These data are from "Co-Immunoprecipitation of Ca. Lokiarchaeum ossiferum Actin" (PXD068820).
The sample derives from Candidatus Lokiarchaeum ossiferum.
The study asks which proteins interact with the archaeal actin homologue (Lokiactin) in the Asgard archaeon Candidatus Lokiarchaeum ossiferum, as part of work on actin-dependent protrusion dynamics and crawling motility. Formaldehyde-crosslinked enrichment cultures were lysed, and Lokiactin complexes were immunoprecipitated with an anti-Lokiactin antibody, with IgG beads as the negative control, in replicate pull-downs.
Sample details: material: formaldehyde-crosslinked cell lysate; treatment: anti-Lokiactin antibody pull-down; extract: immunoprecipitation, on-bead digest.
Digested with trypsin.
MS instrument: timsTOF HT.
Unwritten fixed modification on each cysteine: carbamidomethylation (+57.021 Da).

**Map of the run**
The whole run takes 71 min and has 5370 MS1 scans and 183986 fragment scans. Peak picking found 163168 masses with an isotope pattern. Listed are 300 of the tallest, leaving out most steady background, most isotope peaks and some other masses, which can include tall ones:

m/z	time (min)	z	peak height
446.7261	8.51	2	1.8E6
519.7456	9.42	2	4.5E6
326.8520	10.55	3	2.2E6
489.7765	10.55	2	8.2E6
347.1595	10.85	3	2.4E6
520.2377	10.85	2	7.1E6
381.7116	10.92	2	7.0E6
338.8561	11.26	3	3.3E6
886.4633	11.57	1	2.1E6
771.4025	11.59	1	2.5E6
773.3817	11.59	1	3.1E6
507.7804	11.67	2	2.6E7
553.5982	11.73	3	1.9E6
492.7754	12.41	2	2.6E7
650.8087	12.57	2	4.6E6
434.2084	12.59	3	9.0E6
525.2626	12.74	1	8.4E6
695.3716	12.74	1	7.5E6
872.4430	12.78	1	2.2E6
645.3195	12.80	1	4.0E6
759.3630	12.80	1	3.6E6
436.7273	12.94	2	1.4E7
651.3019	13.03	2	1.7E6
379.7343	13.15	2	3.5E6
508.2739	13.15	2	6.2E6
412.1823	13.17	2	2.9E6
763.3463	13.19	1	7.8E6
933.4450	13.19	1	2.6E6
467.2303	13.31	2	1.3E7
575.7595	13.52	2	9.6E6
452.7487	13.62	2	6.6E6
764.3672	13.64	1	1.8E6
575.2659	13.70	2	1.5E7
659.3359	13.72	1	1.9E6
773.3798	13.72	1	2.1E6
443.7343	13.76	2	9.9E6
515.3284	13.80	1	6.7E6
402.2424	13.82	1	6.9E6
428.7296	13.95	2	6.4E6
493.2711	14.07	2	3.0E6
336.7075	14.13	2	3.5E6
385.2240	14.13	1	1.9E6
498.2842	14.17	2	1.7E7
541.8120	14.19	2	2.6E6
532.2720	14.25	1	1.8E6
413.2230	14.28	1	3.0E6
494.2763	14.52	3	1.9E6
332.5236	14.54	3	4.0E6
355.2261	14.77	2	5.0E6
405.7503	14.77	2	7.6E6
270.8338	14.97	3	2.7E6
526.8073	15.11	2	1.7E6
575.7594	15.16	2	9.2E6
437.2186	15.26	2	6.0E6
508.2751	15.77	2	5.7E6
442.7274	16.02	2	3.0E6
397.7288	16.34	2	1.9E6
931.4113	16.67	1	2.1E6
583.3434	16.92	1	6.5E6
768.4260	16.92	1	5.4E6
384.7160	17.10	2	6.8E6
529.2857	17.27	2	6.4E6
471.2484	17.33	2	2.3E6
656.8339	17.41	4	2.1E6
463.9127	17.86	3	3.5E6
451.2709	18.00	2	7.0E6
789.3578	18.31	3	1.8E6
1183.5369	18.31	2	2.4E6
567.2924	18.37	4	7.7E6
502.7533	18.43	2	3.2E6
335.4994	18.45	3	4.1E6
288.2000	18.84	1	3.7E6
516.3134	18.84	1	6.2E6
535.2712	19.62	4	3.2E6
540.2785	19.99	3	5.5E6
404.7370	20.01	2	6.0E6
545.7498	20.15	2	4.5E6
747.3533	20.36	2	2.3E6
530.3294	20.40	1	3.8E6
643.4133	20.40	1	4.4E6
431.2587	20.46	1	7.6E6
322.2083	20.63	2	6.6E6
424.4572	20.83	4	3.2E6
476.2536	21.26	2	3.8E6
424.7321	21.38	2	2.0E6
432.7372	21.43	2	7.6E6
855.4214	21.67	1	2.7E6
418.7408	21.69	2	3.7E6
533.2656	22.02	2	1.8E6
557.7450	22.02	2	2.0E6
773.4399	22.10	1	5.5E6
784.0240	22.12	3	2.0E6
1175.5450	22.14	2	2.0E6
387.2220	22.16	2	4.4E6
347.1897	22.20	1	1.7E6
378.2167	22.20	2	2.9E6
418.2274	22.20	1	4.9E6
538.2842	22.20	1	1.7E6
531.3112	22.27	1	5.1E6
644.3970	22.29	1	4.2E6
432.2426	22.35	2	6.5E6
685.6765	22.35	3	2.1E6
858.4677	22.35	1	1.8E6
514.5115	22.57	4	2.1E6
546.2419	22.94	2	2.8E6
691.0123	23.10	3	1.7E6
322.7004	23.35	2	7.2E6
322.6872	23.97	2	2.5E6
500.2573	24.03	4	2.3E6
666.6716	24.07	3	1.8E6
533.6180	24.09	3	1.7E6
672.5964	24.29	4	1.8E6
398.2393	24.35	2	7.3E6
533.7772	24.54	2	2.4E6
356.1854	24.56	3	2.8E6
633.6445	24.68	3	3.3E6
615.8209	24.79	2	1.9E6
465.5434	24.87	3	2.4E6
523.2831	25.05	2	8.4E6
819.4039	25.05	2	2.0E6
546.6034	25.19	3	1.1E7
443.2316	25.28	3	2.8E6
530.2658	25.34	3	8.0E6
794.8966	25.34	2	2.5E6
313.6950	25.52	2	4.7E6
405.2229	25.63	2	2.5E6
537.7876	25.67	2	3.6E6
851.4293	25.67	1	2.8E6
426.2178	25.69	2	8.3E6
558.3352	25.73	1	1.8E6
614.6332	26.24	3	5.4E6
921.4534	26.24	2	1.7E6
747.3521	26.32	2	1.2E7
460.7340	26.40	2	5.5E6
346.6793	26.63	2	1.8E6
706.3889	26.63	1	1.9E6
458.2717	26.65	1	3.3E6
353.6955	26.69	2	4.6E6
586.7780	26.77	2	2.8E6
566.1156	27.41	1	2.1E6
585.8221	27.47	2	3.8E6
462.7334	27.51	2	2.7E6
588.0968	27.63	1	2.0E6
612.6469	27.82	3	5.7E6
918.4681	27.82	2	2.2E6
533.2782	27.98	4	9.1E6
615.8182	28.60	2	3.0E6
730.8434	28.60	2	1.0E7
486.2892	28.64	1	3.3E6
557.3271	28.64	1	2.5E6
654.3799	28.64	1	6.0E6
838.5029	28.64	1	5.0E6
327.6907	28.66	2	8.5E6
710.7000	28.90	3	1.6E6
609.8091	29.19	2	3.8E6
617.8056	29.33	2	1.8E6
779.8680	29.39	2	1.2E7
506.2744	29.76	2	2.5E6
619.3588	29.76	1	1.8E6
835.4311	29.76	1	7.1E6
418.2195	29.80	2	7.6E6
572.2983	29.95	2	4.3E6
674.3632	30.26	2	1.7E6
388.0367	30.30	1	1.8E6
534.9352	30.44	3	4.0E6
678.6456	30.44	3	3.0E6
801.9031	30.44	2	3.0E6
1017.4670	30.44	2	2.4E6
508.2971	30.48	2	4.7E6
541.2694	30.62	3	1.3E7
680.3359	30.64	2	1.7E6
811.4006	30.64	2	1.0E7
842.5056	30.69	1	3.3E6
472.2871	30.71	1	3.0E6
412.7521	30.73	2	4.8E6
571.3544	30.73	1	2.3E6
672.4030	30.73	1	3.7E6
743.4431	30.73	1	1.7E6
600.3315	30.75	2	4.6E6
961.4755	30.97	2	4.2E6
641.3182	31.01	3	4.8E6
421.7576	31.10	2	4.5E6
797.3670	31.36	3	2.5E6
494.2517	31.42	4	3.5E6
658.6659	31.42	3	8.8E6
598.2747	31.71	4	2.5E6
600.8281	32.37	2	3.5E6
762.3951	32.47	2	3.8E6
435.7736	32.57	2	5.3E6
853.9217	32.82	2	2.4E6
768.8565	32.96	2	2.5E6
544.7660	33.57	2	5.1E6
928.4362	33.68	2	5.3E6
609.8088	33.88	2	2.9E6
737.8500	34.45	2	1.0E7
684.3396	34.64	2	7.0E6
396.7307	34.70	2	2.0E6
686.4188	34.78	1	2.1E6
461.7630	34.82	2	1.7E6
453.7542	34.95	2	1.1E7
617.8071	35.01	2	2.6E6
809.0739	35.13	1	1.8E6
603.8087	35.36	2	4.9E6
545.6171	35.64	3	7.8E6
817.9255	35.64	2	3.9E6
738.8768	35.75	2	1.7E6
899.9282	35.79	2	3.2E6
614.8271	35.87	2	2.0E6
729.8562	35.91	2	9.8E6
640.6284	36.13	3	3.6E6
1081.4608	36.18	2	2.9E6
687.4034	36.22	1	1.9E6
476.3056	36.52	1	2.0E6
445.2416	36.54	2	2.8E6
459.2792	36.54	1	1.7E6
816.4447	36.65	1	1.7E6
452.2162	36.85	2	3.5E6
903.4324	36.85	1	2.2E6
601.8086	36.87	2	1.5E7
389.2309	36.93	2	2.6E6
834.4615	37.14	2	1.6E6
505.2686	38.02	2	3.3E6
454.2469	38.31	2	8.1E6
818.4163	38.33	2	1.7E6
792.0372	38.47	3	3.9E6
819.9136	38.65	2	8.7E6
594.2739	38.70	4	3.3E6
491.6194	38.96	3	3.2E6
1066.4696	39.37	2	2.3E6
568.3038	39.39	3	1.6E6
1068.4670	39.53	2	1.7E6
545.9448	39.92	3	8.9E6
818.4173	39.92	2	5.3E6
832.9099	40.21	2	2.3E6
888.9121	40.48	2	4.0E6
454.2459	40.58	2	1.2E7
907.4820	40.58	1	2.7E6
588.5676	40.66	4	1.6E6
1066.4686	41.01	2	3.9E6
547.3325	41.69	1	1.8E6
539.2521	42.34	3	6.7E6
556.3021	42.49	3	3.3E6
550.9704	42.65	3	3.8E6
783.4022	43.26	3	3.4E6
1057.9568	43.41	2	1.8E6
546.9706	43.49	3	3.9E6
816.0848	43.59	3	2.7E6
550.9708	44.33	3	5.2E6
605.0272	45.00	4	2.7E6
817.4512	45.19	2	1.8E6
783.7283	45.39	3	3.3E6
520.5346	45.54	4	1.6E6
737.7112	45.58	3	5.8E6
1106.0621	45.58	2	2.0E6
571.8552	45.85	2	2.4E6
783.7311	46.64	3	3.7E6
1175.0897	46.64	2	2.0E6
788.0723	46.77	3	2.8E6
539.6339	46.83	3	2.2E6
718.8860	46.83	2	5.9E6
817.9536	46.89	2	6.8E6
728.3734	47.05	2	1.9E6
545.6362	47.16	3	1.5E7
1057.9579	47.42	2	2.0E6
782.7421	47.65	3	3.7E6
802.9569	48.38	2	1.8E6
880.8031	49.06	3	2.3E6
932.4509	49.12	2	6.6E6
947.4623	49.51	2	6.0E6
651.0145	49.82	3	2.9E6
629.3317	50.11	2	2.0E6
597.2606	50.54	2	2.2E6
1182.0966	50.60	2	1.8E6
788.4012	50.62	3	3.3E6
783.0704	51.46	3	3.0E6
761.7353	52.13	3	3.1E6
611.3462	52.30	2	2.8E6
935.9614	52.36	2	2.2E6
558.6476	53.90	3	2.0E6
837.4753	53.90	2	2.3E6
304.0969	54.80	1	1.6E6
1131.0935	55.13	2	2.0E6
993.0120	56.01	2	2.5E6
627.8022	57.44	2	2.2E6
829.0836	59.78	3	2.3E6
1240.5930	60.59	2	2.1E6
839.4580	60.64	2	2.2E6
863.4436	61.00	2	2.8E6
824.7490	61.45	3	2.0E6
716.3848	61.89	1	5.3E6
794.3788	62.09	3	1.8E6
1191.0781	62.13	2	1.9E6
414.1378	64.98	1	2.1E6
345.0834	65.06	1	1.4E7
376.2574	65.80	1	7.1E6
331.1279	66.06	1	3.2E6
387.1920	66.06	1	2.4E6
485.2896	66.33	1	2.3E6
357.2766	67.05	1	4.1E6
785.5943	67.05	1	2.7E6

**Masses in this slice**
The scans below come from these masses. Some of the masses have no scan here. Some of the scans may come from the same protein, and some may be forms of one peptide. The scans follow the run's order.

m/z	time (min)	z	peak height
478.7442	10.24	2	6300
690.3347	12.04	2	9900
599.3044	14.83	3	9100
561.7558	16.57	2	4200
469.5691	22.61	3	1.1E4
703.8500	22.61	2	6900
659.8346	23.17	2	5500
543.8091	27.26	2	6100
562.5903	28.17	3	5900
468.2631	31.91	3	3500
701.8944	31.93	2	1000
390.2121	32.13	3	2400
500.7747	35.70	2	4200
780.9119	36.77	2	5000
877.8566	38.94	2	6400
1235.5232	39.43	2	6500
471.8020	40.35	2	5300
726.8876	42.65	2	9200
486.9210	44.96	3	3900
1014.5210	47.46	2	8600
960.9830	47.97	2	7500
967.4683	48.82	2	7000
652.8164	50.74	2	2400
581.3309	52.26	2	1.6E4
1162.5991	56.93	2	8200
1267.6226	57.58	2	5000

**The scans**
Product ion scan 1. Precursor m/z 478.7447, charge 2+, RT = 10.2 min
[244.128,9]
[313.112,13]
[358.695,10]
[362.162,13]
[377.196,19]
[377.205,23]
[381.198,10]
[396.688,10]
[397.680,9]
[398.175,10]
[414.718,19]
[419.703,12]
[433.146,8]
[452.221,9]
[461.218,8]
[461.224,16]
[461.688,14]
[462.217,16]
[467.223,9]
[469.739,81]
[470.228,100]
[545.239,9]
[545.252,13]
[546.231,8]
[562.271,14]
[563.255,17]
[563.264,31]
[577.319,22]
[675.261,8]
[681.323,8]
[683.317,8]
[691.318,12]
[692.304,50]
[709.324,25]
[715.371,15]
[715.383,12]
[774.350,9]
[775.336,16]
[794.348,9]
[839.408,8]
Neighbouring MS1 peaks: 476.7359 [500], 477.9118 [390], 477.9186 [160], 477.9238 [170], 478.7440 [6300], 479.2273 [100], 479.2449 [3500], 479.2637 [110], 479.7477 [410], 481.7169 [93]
Candidates:
1. QNHSIETK | high, 95%
Source protein: Uncharacterized protein (NEF87_000605, A0ABY6HLE5)
Fragment assignments: 377.21 -> y3 | 577.32 -> y5 | 414.72 -> y7++ | 709.32 -> b6 | 362.16 -> b3-H2O | 562.27 -> b5-H2O | 563.26 -> b5-NH3 | 691.32 -> b6-H2O | 692.30 -> b6-NH3 | 396.69 -> b7-H2O++ | 469.74 -> prec-H2O++ | 470.23 -> prec-NH3++ | 467.22 -> int HSIE

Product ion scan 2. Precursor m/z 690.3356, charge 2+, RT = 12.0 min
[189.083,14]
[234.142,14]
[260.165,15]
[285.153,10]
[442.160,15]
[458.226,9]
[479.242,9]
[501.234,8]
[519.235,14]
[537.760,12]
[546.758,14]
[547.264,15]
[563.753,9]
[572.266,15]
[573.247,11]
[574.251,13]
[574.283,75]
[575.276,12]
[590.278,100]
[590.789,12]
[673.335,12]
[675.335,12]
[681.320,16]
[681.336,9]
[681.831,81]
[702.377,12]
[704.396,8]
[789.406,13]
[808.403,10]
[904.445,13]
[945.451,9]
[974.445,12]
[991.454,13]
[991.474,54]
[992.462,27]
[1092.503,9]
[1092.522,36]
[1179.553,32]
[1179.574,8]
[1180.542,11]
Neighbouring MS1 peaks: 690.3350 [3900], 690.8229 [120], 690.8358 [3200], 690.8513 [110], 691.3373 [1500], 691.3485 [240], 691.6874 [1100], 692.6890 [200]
Candidates:
1. SISTSDSKPENSK | very high, 99%
Source protein: Uncharacterized protein (NEF87_000605, A0ABY6HLE5)
Fragment assignments: 234.14 -> y2 | 574.28 -> y5 | 702.38 -> y6 | 789.41 -> y7 | 904.45 -> y8 | 991.47 -> y9 | 1092.52 -> y10 | 546.76 -> y10++ | 1179.55 -> y11 | 590.28 -> y11++ | 974.45 -> y9-NH3 | 537.76 -> y10-H2O++ | 458.23 -> b5-H2O | 573.25 -> b6-H2O | 260.17 -> a3 | 681.34 -> prec-H2O++ | 681.83 -> prec-NH3++ | 547.26 -> y10++ isotope

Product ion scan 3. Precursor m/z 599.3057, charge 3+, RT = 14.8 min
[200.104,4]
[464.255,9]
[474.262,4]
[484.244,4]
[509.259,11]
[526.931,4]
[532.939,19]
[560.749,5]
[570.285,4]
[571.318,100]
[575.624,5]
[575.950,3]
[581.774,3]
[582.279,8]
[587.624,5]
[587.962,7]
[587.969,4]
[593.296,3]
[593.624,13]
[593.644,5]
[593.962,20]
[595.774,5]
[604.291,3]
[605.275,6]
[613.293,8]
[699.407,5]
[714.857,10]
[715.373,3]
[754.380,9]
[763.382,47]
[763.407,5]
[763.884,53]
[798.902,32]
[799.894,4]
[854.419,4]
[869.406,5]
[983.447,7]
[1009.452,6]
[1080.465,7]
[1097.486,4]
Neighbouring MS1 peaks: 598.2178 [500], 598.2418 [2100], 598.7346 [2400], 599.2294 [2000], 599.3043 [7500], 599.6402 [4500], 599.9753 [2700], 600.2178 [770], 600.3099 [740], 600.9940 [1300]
Candidates:
1. GAAAFMETHYKKWQK | very low, 25%
Source protein: Peptidase M28 domain-containing protein (NEF87_000525, A0ABY6HLI2), if the peptide is right
Fragment assignments: 763.38 -> y11++ | 798.90 -> y12++ | 532.94 -> y12+++ | 200.10 -> b3 | 604.29 -> b11++ | 754.38 -> y11-H2O++ | 595.77 -> b11-NH3++ | 593.30 -> prec-H2O+++ | 593.62 -> prec-NH3+++ | 593.96 -> prec-NH3+++ isotope | 763.88 -> y11++ isotope

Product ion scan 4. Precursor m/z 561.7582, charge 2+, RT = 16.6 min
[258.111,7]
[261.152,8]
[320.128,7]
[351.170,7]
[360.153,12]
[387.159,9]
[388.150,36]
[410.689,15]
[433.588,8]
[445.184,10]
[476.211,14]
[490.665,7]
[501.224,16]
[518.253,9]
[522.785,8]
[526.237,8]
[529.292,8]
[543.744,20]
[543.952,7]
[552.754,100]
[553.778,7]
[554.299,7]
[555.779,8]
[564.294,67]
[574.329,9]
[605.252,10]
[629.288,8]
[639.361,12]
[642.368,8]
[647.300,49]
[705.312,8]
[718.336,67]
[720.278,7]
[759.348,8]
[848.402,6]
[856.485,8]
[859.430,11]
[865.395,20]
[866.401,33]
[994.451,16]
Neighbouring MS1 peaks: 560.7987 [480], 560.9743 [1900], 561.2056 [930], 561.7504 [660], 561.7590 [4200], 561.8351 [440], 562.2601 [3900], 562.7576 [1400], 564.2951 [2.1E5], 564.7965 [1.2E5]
Candidates:
1. QEFAEQENK | very high, 99%
Source protein: Uncharacterized protein (NEF87_000605, A0ABY6HLE5)
Fragment assignments: 261.15 -> y2 | 518.25 -> y4 | 647.30 -> y5 | 718.34 -> y6 | 865.40 -> y7 | 994.45 -> y8 | 258.11 -> b2 | 476.21 -> b4 | 605.25 -> b5 | 501.22 -> y4-NH3 | 629.29 -> y5-H2O | 387.16 -> b3-H2O | 388.15 -> b3-NH3 | 552.75 -> prec-H2O++

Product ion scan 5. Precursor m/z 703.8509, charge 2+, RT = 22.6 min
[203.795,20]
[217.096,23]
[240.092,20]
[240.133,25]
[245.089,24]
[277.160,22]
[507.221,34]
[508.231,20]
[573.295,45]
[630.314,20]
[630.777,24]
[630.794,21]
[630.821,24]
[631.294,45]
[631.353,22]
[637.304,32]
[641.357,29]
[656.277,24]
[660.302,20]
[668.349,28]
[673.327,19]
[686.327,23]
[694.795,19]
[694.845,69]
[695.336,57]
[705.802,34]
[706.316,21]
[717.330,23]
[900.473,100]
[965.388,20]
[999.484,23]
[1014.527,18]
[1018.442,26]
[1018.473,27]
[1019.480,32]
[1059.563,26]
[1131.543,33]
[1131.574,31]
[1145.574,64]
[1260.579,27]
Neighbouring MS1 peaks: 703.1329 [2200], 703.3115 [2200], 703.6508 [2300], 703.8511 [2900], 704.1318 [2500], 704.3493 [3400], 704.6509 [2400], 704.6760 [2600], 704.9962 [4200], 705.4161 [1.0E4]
Candidates:
1. FNSGTPREEIEK | very high, 99%
Source protein: Uncharacterized protein (NEF87_002620, A0ABY6HS47)
Fragment assignments: 900.47 -> y7 | 1145.57 -> y10 | 573.30 -> y10++ | 630.31 -> y11++ | 507.22 -> b5 | 1018.47 -> b9 | 1131.54 -> b10 | 1260.58 -> b11 | 630.79 -> b11++ | 245.09 -> b2-NH3 | 694.85 -> prec-H2O++ | 695.34 -> prec-NH3++ | 630.82 -> y11++ isotope | 1019.48 -> b9 isotope

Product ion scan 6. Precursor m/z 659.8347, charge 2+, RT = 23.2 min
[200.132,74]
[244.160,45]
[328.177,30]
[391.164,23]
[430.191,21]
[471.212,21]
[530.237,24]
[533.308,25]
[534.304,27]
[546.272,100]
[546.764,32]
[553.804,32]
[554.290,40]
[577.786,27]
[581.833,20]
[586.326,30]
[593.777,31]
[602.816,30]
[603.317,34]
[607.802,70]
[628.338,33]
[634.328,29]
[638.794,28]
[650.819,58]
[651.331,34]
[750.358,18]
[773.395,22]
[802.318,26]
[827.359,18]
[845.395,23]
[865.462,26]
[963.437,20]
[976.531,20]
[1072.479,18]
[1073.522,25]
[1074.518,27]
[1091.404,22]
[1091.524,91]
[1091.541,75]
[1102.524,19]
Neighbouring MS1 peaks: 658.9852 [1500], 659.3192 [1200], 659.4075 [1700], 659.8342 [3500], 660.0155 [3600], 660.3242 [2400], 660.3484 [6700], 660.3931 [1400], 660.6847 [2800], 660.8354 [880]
Candidates:
1. NIDSELNRETK | high, 90%
Source protein: Uncharacterized protein (NEF87_001561, A0ABY6HPB8)
Fragment assignments: 533.31 -> y4 | 1091.54 -> y9 | 546.27 -> y9++ | 602.82 -> y10++ | 1073.52 -> y9-H2O | 1074.52 -> y9-NH3 | 651.33 -> prec-NH3++ | 603.32 -> y10++ isotope

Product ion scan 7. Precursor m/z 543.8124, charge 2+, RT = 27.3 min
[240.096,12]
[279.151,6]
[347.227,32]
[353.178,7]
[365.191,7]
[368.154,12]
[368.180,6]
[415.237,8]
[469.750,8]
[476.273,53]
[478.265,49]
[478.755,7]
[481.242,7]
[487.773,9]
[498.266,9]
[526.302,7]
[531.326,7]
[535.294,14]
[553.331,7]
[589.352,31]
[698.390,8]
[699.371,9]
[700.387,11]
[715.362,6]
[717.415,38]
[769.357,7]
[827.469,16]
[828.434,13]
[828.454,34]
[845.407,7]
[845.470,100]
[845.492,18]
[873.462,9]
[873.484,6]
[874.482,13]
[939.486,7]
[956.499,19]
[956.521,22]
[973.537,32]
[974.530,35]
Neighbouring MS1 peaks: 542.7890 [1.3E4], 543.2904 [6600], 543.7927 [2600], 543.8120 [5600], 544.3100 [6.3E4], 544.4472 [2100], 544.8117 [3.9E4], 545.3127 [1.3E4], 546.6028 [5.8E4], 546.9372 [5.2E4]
Candidates:
1. IQQQIESLK | very high, 99%
Source protein: Uncharacterized protein (NEF87_001561, A0ABY6HPB8)
Fragment assignments: 347.23 -> y3 | 476.27 -> y4 | 589.35 -> y5 | 717.42 -> y6 | 845.47 -> y7 | 973.54 -> y8 | 498.27 -> b4 | 700.39 -> y6-NH3 | 827.47 -> y7-H2O | 828.45 -> y7-NH3 | 956.50 -> y8-NH3 | 478.27 -> y8-H2O++ | 478.76 -> y8-NH3++ | 353.18 -> b3-NH3 | 481.24 -> b4-NH3 | 535.29 -> prec-NH3++

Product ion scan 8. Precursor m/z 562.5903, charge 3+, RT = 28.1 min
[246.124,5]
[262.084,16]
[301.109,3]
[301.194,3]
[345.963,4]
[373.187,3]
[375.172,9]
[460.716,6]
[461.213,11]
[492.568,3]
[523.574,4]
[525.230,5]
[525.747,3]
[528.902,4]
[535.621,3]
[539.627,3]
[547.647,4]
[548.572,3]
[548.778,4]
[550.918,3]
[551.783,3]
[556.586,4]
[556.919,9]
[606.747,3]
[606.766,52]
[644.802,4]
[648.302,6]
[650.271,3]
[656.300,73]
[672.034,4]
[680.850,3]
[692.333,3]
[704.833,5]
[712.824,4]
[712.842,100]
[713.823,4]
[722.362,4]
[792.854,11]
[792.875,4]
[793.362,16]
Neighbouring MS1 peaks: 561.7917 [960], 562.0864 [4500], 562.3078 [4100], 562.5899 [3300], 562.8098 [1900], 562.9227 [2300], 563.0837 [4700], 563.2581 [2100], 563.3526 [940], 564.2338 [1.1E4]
Candidates:
1. TCLVYENRPMSCR | very high, 99%
Source protein: YkgJ family cysteine cluster protein (NEF87_002833, A0ABY6HT71)
Fragment assignments: 650.27 -> y5 | 460.72 -> y7++ | 525.23 -> y8++ | 606.77 -> y9++ | 656.30 -> y10++ | 712.84 -> y11++ | 792.85 -> y12++ | 262.08 -> b2 | 375.17 -> b3 | 556.59 -> prec-H2O+++ | 556.92 -> prec-NH3+++ | 373.19 -> int CLV | 793.36 -> y12++ isotope

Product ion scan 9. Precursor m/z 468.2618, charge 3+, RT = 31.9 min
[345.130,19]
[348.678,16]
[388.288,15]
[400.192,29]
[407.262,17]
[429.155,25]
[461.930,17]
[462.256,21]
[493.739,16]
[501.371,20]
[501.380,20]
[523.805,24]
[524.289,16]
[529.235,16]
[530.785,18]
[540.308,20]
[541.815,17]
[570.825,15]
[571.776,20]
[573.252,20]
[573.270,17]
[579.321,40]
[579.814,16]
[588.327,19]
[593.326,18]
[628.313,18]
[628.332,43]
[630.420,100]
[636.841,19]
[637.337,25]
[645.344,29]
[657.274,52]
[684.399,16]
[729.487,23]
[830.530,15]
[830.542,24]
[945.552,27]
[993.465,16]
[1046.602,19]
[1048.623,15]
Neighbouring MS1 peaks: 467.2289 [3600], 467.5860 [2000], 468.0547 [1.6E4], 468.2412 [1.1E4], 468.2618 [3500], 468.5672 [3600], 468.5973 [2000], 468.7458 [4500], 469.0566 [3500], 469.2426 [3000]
Candidates:
1. LNETDTVEIIKK | very high, 99%
Source protein: GTP 3',8-cyclase (NEF87_002272, A0ABY6HSY7)
Fragment assignments: 388.29 -> y3 | 501.38 -> y4 | 630.42 -> y5 | 729.49 -> y6 | 830.53 -> y7 | 945.55 -> y8 | 1046.60 -> y9 | 523.81 -> y9++ | 588.33 -> y10++ | 645.34 -> y11++ | 573.25 -> b5 | 407.26 -> y7-NH3++ | 579.32 -> y10-H2O++ | 579.81 -> y10-NH3++ | 636.84 -> y11-NH3++ | 657.27 -> b6-NH3 | 462.26 -> prec-H2O+++ | 637.34 -> y11-NH3++ isotope

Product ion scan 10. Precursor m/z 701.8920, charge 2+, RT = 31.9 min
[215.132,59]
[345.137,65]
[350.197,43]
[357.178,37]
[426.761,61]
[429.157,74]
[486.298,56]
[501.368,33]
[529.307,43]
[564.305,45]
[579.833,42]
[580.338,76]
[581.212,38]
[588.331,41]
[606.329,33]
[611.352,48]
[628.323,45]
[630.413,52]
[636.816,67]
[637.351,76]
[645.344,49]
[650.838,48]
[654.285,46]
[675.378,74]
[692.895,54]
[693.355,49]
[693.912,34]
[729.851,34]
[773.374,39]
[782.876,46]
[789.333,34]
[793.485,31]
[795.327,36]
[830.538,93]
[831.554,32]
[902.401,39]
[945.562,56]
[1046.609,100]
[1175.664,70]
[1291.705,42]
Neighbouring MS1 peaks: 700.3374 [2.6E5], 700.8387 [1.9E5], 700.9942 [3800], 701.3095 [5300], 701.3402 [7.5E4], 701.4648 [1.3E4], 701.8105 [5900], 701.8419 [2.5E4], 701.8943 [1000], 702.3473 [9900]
The same neutral mass as scan 9, in a different charge state and at about the same time. Shared peaks include scan 9's y4, y5, y7, y8, y9, y10++ and y11++.
Candidates:
1. LNETDTVEIIKK | very high, 99%
Source protein: GTP 3',8-cyclase (NEF87_002272, A0ABY6HSY7)
Fragment assignments: 501.37 -> y4 | 630.41 -> y5 | 830.54 -> y7 | 945.56 -> y8 | 1046.61 -> y9 | 1175.66 -> y10 | 588.33 -> y10++ | 645.34 -> y11++ | 357.18 -> b3 | 773.37 -> b7 | 902.40 -> b8 | 692.90 -> prec-H2O++ | 345.14 -> int NET

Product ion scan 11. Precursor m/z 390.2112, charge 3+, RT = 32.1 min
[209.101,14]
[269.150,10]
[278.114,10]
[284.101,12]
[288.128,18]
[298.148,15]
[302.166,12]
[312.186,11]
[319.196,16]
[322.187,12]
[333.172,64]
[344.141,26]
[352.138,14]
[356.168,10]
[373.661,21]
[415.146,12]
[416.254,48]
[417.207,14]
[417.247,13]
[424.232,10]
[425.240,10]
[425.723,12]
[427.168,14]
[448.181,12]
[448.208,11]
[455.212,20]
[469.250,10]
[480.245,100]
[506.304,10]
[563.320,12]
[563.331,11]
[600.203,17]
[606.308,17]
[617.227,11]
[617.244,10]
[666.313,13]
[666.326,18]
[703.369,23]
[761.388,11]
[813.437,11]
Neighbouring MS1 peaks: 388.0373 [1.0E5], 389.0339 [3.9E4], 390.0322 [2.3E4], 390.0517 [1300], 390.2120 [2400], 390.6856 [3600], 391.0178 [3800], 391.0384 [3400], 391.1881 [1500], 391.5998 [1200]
Candidates:
1. FAHIHFPATK | very high, 98%
Source protein: UDP-N-acetylglucosamine 2-epimerase (NEF87_004338, A0ABY6HX03)
Fragment assignments: 319.20 -> y3 | 416.25 -> y4 | 563.32 -> y5 | 356.17 -> b3 | 469.25 -> b4 | 606.31 -> b5 | 425.72 -> b7++ | 302.17 -> y3-NH3

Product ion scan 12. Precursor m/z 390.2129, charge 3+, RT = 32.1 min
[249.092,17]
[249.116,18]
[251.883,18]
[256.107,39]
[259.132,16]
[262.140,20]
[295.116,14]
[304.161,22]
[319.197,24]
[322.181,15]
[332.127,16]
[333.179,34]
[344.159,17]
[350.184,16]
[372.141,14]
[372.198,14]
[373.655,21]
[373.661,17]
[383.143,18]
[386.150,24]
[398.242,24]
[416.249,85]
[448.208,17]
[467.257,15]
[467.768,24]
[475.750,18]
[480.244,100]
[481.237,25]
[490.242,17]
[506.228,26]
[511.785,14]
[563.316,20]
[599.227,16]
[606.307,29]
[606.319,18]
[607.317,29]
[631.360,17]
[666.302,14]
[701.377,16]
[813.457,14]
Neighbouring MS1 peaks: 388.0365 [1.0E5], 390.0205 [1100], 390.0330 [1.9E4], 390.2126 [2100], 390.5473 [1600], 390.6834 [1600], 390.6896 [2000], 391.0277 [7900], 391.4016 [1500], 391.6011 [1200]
Same precursor as scan 11 and at about the same time. The peaks in common include scan 11's b5, y3, y4 and y5.
Candidates:
1. FAHIHFPATK | high, 90%
Source protein: UDP-N-acetylglucosamine 2-epimerase (NEF87_004338, A0ABY6HX03)
Fragment assignments: 319.20 -> y3 | 416.25 -> y4 | 563.32 -> y5 | 813.46 -> y7 | 606.32 -> b5 | 398.24 -> y4-H2O | 467.26 -> y8-NH3++

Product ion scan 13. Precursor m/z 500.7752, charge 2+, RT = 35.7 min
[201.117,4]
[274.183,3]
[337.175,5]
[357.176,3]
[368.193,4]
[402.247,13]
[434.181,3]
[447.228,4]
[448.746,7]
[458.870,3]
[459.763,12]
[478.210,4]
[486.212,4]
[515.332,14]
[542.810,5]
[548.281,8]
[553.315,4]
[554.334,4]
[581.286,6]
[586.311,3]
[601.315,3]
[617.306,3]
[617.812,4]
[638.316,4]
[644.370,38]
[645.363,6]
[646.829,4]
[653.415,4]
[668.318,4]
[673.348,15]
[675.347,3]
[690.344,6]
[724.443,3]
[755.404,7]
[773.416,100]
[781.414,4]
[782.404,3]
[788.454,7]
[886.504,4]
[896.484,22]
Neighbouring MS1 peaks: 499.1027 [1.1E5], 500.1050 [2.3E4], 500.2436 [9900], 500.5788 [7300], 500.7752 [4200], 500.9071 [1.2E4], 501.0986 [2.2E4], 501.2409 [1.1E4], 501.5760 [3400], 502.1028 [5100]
Candidates:
1. NLEEINLR | very high, 99%
Source protein: Uncharacterized protein (NEF87_004854, A0ABY6I1J2)
Fragment assignments: 402.25 -> y3 | 515.33 -> y4 | 644.37 -> y5 | 773.42 -> y6 | 886.50 -> y7 | 357.18 -> b3 | 486.21 -> b4 | 755.40 -> y6-H2O | 581.29 -> b5-H2O

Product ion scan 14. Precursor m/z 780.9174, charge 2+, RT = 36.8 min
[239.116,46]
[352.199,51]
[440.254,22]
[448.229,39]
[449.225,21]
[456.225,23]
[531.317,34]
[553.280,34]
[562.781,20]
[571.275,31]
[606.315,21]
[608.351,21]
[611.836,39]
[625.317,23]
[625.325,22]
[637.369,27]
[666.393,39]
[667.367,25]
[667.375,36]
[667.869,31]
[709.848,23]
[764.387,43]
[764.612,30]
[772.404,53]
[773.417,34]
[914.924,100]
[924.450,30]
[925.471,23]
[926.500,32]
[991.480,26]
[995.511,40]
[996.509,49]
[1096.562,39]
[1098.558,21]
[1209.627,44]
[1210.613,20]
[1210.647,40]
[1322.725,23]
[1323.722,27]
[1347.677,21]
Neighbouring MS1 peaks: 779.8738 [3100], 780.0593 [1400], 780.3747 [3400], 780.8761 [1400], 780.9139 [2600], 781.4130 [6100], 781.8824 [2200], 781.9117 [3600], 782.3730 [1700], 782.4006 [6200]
Candidates:
1. THLLTAEETYIAAK | very high, 99%
Source protein: Uncharacterized protein (NEF87_001561, A0ABY6HPB8)
Fragment assignments: 666.39 -> y6 | 924.45 -> y8 | 995.51 -> y9 | 1096.56 -> y10 | 1209.63 -> y11 | 1322.73 -> y12 | 239.12 -> b2 | 352.20 -> b3 | 637.37 -> b6 | 448.23 -> b8++ | 996.51 -> b9 | 571.28 -> b10-H2O++ | 772.40 -> prec-NH3++ | 1323.72 -> y12 isotope

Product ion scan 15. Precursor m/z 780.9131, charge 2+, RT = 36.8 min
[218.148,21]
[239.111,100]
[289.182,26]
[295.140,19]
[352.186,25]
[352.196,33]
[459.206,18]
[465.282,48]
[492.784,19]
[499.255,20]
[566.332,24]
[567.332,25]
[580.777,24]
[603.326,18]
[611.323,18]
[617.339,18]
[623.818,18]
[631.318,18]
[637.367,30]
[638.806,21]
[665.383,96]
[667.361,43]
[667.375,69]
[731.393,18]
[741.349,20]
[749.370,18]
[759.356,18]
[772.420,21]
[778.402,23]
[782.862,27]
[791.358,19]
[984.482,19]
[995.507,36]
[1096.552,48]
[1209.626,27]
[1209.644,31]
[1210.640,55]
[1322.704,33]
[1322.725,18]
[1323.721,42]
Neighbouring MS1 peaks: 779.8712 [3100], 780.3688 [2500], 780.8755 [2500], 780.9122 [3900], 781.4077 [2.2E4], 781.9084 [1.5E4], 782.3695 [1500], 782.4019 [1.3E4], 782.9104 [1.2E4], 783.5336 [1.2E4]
Same precursor as scan 14 and at about the same time. Recurring here: that scan's b2, b3, b6, y9, y10, y11 and y12.
Candidates:
1. THLLTAEETYIAAK | very high, 99%
Source protein: Uncharacterized protein (NEF87_001561, A0ABY6HPB8)
Fragment assignments: 218.15 -> y2 | 289.18 -> y3 | 995.51 -> y9 | 1096.55 -> y10 | 1209.64 -> y11 | 1322.73 -> y12 | 239.11 -> b2 | 352.20 -> b3 | 465.28 -> b4 | 566.33 -> b5 | 637.37 -> b6 | 778.40 -> y7-NH3

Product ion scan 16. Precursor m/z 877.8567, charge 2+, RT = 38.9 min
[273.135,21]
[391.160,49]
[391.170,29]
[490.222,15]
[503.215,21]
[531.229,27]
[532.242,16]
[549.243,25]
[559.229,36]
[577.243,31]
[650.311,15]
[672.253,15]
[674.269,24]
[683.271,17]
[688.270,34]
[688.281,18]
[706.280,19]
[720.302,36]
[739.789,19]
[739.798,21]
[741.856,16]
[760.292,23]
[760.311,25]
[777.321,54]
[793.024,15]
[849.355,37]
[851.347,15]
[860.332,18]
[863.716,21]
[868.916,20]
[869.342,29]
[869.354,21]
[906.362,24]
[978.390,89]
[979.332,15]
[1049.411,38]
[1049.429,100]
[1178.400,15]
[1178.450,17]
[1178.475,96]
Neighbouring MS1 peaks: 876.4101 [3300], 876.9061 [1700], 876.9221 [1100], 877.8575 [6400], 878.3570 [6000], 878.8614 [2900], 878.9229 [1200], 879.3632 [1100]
Candidates:
1. EFNWEAEEDDDVEK | very high, 99%
Source protein: Uncharacterized protein (NEF87_002620, A0ABY6HS47)
Fragment assignments: 720.30 -> y6 | 849.36 -> y7 | 978.39 -> y8 | 1049.43 -> y9 | 1178.48 -> y10 | 739.80 -> y12++ | 391.16 -> b3 | 577.24 -> b4 | 706.28 -> b5 | 777.32 -> b6 | 906.36 -> b7 | 674.27 -> y11-NH3++ | 559.23 -> b4-H2O | 688.27 -> b5-H2O | 760.29 -> b6-NH3 | 549.24 -> a4 | 869.34 -> prec-NH3++

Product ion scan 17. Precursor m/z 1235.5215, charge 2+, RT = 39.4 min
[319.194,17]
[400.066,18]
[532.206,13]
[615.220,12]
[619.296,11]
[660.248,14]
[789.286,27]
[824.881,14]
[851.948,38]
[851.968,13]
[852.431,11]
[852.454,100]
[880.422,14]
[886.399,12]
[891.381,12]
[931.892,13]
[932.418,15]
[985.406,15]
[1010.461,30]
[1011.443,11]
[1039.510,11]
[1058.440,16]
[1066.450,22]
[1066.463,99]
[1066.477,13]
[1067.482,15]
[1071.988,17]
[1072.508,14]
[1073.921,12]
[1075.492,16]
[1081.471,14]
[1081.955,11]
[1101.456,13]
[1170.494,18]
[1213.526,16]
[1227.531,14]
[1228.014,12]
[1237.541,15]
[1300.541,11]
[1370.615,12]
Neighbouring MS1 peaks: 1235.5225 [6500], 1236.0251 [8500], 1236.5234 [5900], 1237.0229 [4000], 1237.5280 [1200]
Candidates:
1. SENEAEEPVDLSCPMYNQTEK | high, 90%
Source protein: YkgJ family cysteine cluster protein (NEF87_002833, A0ABY6HT71)
Fragment assignments: 619.30 -> y5 | 1010.46 -> y8 | 1170.49 -> y9 | 1370.62 -> y11 | 660.25 -> b6 | 789.29 -> b7 | 985.41 -> b9 | 1213.53 -> b11 | 1300.54 -> b12

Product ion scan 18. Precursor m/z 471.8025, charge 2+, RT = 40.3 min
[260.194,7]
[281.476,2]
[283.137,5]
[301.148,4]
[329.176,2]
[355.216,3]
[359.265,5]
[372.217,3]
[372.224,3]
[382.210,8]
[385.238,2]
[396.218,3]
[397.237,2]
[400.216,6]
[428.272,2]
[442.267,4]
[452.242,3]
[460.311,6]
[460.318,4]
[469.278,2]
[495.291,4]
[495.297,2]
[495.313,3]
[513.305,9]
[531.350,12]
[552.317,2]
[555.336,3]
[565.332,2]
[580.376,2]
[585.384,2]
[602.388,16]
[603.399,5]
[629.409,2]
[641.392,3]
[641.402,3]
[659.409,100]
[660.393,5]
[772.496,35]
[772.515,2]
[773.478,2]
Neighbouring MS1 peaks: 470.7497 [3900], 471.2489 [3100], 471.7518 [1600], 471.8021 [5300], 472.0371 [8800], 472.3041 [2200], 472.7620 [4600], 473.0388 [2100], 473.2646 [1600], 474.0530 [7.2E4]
Candidates:
1. GIIGAATVLK | very high, 99%
Source protein: UDP-N-acetylglucosamine 2-epimerase (NEF87_004338, A0ABY6HX03)
Fragment assignments: 260.19 -> y2 | 359.27 -> y3 | 460.31 -> y4 | 531.35 -> y5 | 602.39 -> y6 | 659.41 -> y7 | 772.50 -> y8 | 641.40 -> y7-H2O | 301.15 -> int GAAT

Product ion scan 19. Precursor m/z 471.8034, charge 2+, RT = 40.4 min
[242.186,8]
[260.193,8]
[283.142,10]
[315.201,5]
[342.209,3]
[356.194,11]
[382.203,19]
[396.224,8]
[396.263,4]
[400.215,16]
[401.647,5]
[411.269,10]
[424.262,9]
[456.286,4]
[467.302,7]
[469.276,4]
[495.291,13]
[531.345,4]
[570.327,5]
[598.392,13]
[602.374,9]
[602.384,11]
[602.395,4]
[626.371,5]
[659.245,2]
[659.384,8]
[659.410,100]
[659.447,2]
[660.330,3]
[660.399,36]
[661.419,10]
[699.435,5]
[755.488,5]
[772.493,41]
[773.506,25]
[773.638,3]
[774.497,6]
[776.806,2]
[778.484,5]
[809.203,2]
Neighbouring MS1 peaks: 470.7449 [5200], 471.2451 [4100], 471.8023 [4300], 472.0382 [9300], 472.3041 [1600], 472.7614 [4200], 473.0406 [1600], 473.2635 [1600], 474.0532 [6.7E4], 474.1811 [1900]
The same precursor as scan 18 and at about the same time. Shared peaks include that scan's y2, y5, y6, y7 and y8.
Candidates:
1. GIIGAATVLK | very high, 98%
Source protein: UDP-N-acetylglucosamine 2-epimerase (NEF87_004338, A0ABY6HX03)
Fragment assignments: 260.19 -> y2 | 531.35 -> y5 | 602.38 -> y6 | 659.41 -> y7 | 772.49 -> y8 | 242.19 -> y2-H2O | 778.48 -> b9-H2O

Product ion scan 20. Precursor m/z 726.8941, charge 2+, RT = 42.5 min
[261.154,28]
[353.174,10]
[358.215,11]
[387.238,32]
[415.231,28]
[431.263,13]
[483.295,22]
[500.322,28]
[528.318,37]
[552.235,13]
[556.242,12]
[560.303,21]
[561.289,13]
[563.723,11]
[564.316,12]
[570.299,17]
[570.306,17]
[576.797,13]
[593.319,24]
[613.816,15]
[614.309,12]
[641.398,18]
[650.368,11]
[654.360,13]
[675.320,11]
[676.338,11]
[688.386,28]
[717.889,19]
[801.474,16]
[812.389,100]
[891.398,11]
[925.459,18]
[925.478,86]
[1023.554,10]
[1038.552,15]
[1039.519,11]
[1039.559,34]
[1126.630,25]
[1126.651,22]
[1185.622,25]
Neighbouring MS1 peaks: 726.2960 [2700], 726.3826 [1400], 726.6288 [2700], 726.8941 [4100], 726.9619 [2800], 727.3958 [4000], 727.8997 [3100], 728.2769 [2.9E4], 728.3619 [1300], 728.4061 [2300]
Candidates:
1. GPIFILHDEGINK | very high, 99%
Source protein: Uncharacterized protein (NEF87_004854, A0ABY6I1J2)
Fragment assignments: 261.15 -> y2 | 431.26 -> y4 | 560.30 -> y5 | 675.32 -> y6 | 812.39 -> y7 | 925.48 -> y8 | 1038.55 -> y9 | 1185.62 -> y10 | 593.32 -> y10++ | 415.23 -> b4 | 528.32 -> b5 | 641.40 -> b6 | 387.24 -> a4 | 500.32 -> a5 | 717.89 -> prec-H2O++

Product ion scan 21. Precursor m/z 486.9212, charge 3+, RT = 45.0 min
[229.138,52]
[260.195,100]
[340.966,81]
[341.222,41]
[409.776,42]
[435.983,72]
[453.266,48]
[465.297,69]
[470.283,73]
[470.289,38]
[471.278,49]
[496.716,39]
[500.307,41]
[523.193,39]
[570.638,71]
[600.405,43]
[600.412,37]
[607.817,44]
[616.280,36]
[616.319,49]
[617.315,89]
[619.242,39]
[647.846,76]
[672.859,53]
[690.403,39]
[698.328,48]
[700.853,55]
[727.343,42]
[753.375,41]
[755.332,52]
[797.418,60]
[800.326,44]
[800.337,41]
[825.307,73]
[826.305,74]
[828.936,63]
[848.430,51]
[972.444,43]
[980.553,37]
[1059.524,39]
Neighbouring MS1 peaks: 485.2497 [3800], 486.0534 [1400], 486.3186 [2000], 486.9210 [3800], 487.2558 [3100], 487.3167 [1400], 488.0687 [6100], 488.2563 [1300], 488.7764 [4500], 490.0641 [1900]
Candidates:
1. NLSHEDYLNLLK | high, 90%
Source protein: UDP-N-acetylglucosamine 2-epimerase (NEF87_004338, A0ABY6HX03)
Fragment assignments: 260.20 -> y2 | 600.41 -> y5 | 616.32 -> y10++ | 672.86 -> y11++ | 972.44 -> b8 | 470.29 -> y4-NH3

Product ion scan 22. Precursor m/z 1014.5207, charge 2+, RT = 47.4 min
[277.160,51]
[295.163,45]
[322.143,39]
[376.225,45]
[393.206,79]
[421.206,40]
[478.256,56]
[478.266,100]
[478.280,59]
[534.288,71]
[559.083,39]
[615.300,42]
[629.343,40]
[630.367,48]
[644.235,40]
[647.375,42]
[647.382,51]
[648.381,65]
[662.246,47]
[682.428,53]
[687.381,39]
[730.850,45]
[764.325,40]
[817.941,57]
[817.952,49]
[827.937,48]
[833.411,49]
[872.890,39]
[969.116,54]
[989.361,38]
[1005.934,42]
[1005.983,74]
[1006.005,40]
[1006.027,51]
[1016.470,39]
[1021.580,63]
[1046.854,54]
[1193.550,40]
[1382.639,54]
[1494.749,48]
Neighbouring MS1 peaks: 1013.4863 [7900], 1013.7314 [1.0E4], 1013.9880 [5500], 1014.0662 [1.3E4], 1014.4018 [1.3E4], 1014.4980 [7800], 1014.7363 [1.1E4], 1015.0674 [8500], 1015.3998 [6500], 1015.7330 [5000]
Candidates:
1. YASVLIGNSSSGITEAPSFK | high, 90%
Source protein: UDP-N-acetylglucosamine 2-epimerase (NEF87_004338, A0ABY6HX03)
Fragment assignments: 478.27 -> y4 | 1494.75 -> y15 | 322.14 -> b3 | 421.21 -> b4 | 534.29 -> b5 | 647.38 -> b6 | 1193.55 -> y12-NH3 | 1006.01 -> prec-NH3++

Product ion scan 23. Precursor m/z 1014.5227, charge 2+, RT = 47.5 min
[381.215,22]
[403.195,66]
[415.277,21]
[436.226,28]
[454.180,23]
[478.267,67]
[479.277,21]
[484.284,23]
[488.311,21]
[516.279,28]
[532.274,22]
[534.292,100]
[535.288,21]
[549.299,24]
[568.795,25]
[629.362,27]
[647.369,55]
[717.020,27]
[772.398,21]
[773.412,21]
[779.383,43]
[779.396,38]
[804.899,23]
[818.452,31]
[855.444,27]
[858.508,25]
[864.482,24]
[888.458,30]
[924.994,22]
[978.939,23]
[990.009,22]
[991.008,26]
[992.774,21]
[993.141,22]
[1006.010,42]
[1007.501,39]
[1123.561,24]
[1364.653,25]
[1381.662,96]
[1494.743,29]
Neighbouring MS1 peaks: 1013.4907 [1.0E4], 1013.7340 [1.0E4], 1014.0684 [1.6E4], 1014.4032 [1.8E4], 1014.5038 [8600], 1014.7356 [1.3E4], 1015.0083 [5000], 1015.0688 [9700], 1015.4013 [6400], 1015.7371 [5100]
Same precursor as scan 22 and at about the same time. The peaks in common include that scan's b5, b6, y4 and y15.
Candidates:
1. YASVLIGNSSSGITEAPSFK | high, 90%
Source protein: UDP-N-acetylglucosamine 2-epimerase (NEF87_004338, A0ABY6HX03)
Fragment assignments: 381.22 -> y3 | 478.27 -> y4 | 549.30 -> y5 | 779.40 -> y7 | 1123.56 -> y11 | 1381.66 -> y14 | 1494.74 -> y15 | 534.29 -> b5 | 647.37 -> b6 | 818.45 -> b8 | 532.27 -> y5-NH3 | 1364.65 -> y14-NH3 | 403.20 -> b4-H2O | 516.28 -> b5-H2O | 629.36 -> b6-H2O | 888.46 -> b9-NH3 | 1006.01 -> prec-NH3++

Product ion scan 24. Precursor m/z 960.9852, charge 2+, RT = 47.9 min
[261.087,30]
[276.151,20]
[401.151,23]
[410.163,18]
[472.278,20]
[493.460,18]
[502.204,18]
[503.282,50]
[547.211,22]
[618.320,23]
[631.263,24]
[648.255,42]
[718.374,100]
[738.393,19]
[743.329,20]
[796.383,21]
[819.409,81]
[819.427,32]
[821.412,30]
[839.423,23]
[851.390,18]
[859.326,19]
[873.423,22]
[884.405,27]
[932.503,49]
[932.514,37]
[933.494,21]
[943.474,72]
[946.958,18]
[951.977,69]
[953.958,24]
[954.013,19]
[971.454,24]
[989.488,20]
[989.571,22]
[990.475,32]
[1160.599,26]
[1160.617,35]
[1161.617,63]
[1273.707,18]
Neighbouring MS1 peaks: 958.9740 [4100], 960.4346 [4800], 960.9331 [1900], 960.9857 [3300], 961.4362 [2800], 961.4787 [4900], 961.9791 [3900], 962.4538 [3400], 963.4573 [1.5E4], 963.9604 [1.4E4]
Candidates:
1. MEANTTIDILTSQNIEK | very high, 99%
Source protein: Uncharacterized protein (NEF87_000605, A0ABY6HLE5)
Fragment assignments: 276.15 -> y2 | 503.28 -> y4 | 718.37 -> y6 | 819.43 -> y7 | 932.50 -> y8 | 1160.62 -> y10 | 1273.71 -> y11 | 738.39 -> y13++ | 261.09 -> b2 | 547.21 -> b5 | 648.26 -> b6 | 743.33 -> b7-H2O | 971.45 -> b9-H2O | 951.98 -> prec-H2O++

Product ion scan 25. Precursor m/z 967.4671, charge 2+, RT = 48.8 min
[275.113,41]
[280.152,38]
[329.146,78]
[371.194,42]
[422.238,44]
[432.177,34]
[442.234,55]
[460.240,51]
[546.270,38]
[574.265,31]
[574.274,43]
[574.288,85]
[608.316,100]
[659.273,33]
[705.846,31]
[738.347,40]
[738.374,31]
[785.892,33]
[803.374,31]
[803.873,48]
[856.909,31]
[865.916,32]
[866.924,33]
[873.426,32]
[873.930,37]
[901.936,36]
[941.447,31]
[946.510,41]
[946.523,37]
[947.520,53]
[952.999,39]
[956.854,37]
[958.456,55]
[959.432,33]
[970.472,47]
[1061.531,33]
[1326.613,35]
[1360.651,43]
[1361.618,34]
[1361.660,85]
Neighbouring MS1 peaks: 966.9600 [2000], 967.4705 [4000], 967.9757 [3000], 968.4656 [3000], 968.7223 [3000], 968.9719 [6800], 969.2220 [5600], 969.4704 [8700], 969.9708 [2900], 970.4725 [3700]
Candidates:
1. STTGLNPSDDPQIWFQK | high, 90%
Source protein: Phosphohistidine phosphatase SixA (NEF87_001947, A0ABY6HQ90)
Fragment assignments: 422.24 -> y3 | 608.32 -> y4 | 946.51 -> y7 | 1061.53 -> y8 | 1360.65 -> y11 | 873.43 -> y15++ | 460.24 -> b5 | 574.29 -> b6 | 1326.61 -> b13 | 329.15 -> b4-H2O | 442.23 -> b5-H2O | 958.46 -> prec-H2O++ | 873.93 -> y15++ isotope

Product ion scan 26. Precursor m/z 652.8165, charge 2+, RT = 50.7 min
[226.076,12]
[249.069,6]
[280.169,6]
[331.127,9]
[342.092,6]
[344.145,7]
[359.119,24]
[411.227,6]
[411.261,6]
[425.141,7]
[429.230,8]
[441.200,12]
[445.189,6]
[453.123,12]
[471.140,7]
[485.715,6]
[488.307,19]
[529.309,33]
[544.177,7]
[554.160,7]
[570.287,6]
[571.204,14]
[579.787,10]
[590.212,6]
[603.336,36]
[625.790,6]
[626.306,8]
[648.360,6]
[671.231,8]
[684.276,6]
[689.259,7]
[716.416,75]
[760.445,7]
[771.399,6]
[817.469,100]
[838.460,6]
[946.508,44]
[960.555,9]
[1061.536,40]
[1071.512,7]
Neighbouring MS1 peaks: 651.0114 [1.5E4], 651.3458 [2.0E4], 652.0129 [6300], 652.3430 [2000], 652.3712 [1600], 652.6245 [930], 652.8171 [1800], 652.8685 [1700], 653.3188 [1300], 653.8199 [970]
Candidates:
1. (+42.01)-SNDETLDDILK | very high, 99%
Source protein: Roadblock/LAMTOR2 domain-containing protein (NEF87_001343, A0ABY6HNG1)
Fragment assignments: 488.31 -> y4 | 603.34 -> y5 | 716.42 -> y6 | 817.47 -> y7 | 946.51 -> y8 | 1061.54 -> y9 | 359.12 -> b3 | 579.79 -> y10-NH3++ | 342.09 -> b3-NH3 | 471.14 -> b4-NH3 | 571.20 -> b5-H2O | 684.28 -> b6-H2O | 331.13 -> a3 | 344.15 -> int LDD | 445.19 -> int TLDD

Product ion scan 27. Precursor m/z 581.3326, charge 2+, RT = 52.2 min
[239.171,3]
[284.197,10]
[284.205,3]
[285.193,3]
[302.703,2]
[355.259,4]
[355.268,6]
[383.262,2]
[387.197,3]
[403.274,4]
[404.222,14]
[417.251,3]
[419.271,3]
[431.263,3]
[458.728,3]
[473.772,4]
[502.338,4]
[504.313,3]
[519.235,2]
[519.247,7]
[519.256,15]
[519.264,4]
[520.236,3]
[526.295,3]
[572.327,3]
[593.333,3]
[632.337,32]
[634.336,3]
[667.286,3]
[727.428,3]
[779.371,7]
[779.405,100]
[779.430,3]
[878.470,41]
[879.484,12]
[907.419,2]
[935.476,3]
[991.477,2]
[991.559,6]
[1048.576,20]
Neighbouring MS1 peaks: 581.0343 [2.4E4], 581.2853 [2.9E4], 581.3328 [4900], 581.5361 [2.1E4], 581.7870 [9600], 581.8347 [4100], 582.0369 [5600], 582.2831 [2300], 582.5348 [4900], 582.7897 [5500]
Candidates:
1. LGLVFLDTQR | very high, 99%
Source protein: Roadblock/LAMTOR2 domain-containing protein (NEF87_001343, A0ABY6HNG1)
Fragment assignments: 404.22 -> y3 | 519.26 -> y4 | 632.34 -> y5 | 779.41 -> y6 | 878.47 -> y7 | 991.56 -> y8 | 1048.58 -> y9 | 284.20 -> b3 | 383.26 -> b4 | 387.20 -> y3-NH3 | 355.27 -> a4 | 572.33 -> prec-H2O++ | 417.25 -> int GLVF

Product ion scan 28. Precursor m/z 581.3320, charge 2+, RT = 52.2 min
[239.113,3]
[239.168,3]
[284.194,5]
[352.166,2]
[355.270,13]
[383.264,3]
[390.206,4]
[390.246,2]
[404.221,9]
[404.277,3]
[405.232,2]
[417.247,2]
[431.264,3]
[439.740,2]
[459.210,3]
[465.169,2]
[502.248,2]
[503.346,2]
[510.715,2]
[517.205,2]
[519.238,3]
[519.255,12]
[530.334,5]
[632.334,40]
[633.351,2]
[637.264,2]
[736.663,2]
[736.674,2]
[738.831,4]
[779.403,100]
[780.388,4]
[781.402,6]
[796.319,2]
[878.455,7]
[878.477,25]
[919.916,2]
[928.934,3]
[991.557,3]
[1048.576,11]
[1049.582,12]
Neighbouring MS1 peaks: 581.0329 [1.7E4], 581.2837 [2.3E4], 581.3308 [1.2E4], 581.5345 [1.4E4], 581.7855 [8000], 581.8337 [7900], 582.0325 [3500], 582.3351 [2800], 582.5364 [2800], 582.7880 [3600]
The same precursor as scan 27 and at about the same time. The peaks in common include that scan's b4, y3, y4, y5, y6, y7, y8 and y9.
Candidates:
1. LGLVFLDTQR | very high, 99%
Source protein: Roadblock/LAMTOR2 domain-containing protein (NEF87_001343, A0ABY6HNG1)
Fragment assignments: 404.22 -> y3 | 519.26 -> y4 | 632.33 -> y5 | 779.40 -> y6 | 390.21 -> y6++ | 878.48 -> y7 | 439.74 -> y7++ | 991.56 -> y8 | 1048.58 -> y9 | 284.19 -> b3 | 383.26 -> b4 | 530.33 -> b5 | 355.27 -> a4 | 417.25 -> int GLVF | 1049.58 -> y9 isotope

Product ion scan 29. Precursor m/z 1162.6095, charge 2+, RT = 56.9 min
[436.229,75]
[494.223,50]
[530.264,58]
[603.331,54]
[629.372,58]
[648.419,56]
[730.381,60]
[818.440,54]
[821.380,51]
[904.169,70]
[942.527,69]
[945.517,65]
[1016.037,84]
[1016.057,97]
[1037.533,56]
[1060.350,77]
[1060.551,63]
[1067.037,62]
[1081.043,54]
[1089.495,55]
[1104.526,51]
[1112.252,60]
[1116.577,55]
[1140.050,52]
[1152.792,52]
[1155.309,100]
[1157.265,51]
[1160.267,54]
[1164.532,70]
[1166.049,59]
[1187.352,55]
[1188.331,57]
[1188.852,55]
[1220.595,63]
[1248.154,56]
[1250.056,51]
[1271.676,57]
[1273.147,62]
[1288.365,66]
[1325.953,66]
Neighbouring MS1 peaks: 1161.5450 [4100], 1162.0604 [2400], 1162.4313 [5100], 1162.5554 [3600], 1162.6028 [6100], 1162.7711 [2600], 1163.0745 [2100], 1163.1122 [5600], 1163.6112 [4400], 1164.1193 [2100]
Candidates: unidentified

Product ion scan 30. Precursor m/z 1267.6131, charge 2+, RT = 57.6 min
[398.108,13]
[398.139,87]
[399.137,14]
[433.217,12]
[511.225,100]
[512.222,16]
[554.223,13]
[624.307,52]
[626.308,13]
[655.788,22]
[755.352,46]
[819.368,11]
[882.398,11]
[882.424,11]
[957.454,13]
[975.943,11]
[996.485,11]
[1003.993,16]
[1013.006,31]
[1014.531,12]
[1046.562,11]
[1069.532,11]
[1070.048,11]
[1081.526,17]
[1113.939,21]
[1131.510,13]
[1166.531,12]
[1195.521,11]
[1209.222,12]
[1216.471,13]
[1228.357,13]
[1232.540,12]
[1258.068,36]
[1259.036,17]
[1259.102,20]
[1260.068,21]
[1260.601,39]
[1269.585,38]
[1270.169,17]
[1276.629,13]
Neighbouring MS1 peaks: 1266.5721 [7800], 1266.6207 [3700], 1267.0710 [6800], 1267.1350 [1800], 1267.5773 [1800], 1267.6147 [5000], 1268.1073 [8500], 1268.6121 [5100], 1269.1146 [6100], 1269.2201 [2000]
Candidates: unassigned

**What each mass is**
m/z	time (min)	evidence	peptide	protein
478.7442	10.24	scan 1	QNHSIETK	Uncharacterized protein (A0ABY6HLE5)
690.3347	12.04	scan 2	SISTSDSKPENSK	Uncharacterized protein (A0ABY6HLE5)
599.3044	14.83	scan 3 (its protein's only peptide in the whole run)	GAAAFMETHYKKWQK (only a guess)	Peptidase M28 domain-containing protein (A0ABY6HLI2), if the peptide is right (rests on one peptide)
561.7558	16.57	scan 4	QEFAEQENK	Uncharacterized protein (A0ABY6HLE5)
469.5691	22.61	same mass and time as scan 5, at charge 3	FNSGTPREEIEK	Uncharacterized protein (A0ABY6HS47)
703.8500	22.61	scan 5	FNSGTPREEIEK	Uncharacterized protein (A0ABY6HS47)
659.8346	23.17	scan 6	NIDSELNRETK	Uncharacterized protein (A0ABY6HPB8)
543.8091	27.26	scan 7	IQQQIESLK	Uncharacterized protein (A0ABY6HPB8)
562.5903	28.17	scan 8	TCLVYENRPMSCR	YkgJ family cysteine cluster protein (A0ABY6HT71)
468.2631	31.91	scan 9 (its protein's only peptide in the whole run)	LNETDTVEIIKK	GTP 3',8-cyclase (A0ABY6HSY7) (rests on one peptide)
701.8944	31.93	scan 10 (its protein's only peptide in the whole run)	LNETDTVEIIKK	GTP 3',8-cyclase (A0ABY6HSY7) (rests on one peptide)
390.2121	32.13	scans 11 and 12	FAHIHFPATK	UDP-N-acetylglucosamine 2-epimerase (A0ABY6HX03)
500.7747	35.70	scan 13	NLEEINLR	Uncharacterized protein (A0ABY6I1J2)
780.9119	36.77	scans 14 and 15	THLLTAEETYIAAK	Uncharacterized protein (A0ABY6HPB8)
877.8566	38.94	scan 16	EFNWEAEEDDDVEK	Uncharacterized protein (A0ABY6HS47)
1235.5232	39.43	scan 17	SENEAEEPVDLSCPMYNQTEK	YkgJ family cysteine cluster protein (A0ABY6HT71)
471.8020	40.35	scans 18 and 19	GIIGAATVLK	UDP-N-acetylglucosamine 2-epimerase (A0ABY6HX03)
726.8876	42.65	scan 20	GPIFILHDEGINK	Uncharacterized protein (A0ABY6I1J2)
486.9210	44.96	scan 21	NLSHEDYLNLLK	UDP-N-acetylglucosamine 2-epimerase (A0ABY6HX03)
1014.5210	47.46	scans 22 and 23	YASVLIGNSSSGITEAPSFK	UDP-N-acetylglucosamine 2-epimerase (A0ABY6HX03)
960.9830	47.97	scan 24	MEANTTIDILTSQNIEK	Uncharacterized protein (A0ABY6HLE5)
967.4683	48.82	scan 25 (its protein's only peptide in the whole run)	STTGLNPSDDPQIWFQK	Phosphohistidine phosphatase SixA (A0ABY6HQ90) (rests on one peptide)
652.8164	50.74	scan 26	(+42.01)-SNDETLDDILK	Roadblock/LAMTOR2 domain-containing protein (A0ABY6HNG1)
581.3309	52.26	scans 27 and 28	LGLVFLDTQR	Roadblock/LAMTOR2 domain-containing protein (A0ABY6HNG1)
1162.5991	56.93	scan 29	unassigned	-
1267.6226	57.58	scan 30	unassigned	-

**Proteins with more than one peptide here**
- Scans 1, 2, 4 and 24: 4 peptides of Uncharacterized protein (NEF87_000605, A0ABY6HLE5). These scans cover residues 56-72, 163-170, 246-258 and 293-301 of its 330 residues.
- Scans 5 and 16: 2 peptides of Uncharacterized protein (NEF87_002620, A0ABY6HS47). These scans cover residues 40-51 and 238-251 of its 274 residues.
- Scans 6, 7, 14 and 15: 3 peptides of Uncharacterized protein (NEF87_001561, A0ABY6HPB8). These scans cover residues 16-24, 65-78 and 112-122 of its 149 residues.
- Scans 8 and 17: 2 peptides of YkgJ family cysteine cluster protein (NEF87_002833, A0ABY6HT71). These scans cover residues 79-112 of its 213 residues.
- Scans 11, 12, 18, 19, 21, 22 and 23: 4 peptides of UDP-N-acetylglucosamine 2-epimerase (NEF87_004338, A0ABY6HX03). These scans cover residues 88-97, 150-159 and 274-305 of its 387 residues.
- Scans 13 and 20: 2 peptides of Uncharacterized protein (NEF87_004854, A0ABY6I1J2). These scans cover residues 5-12 and 109-121 of its 366 residues.
- Scans 26, 27 and 28: 2 peptides of Roadblock/LAMTOR2 domain-containing protein (NEF87_001343, A0ABY6HNG1). These scans cover residues 2-12 and 103-112 of its 121 residues.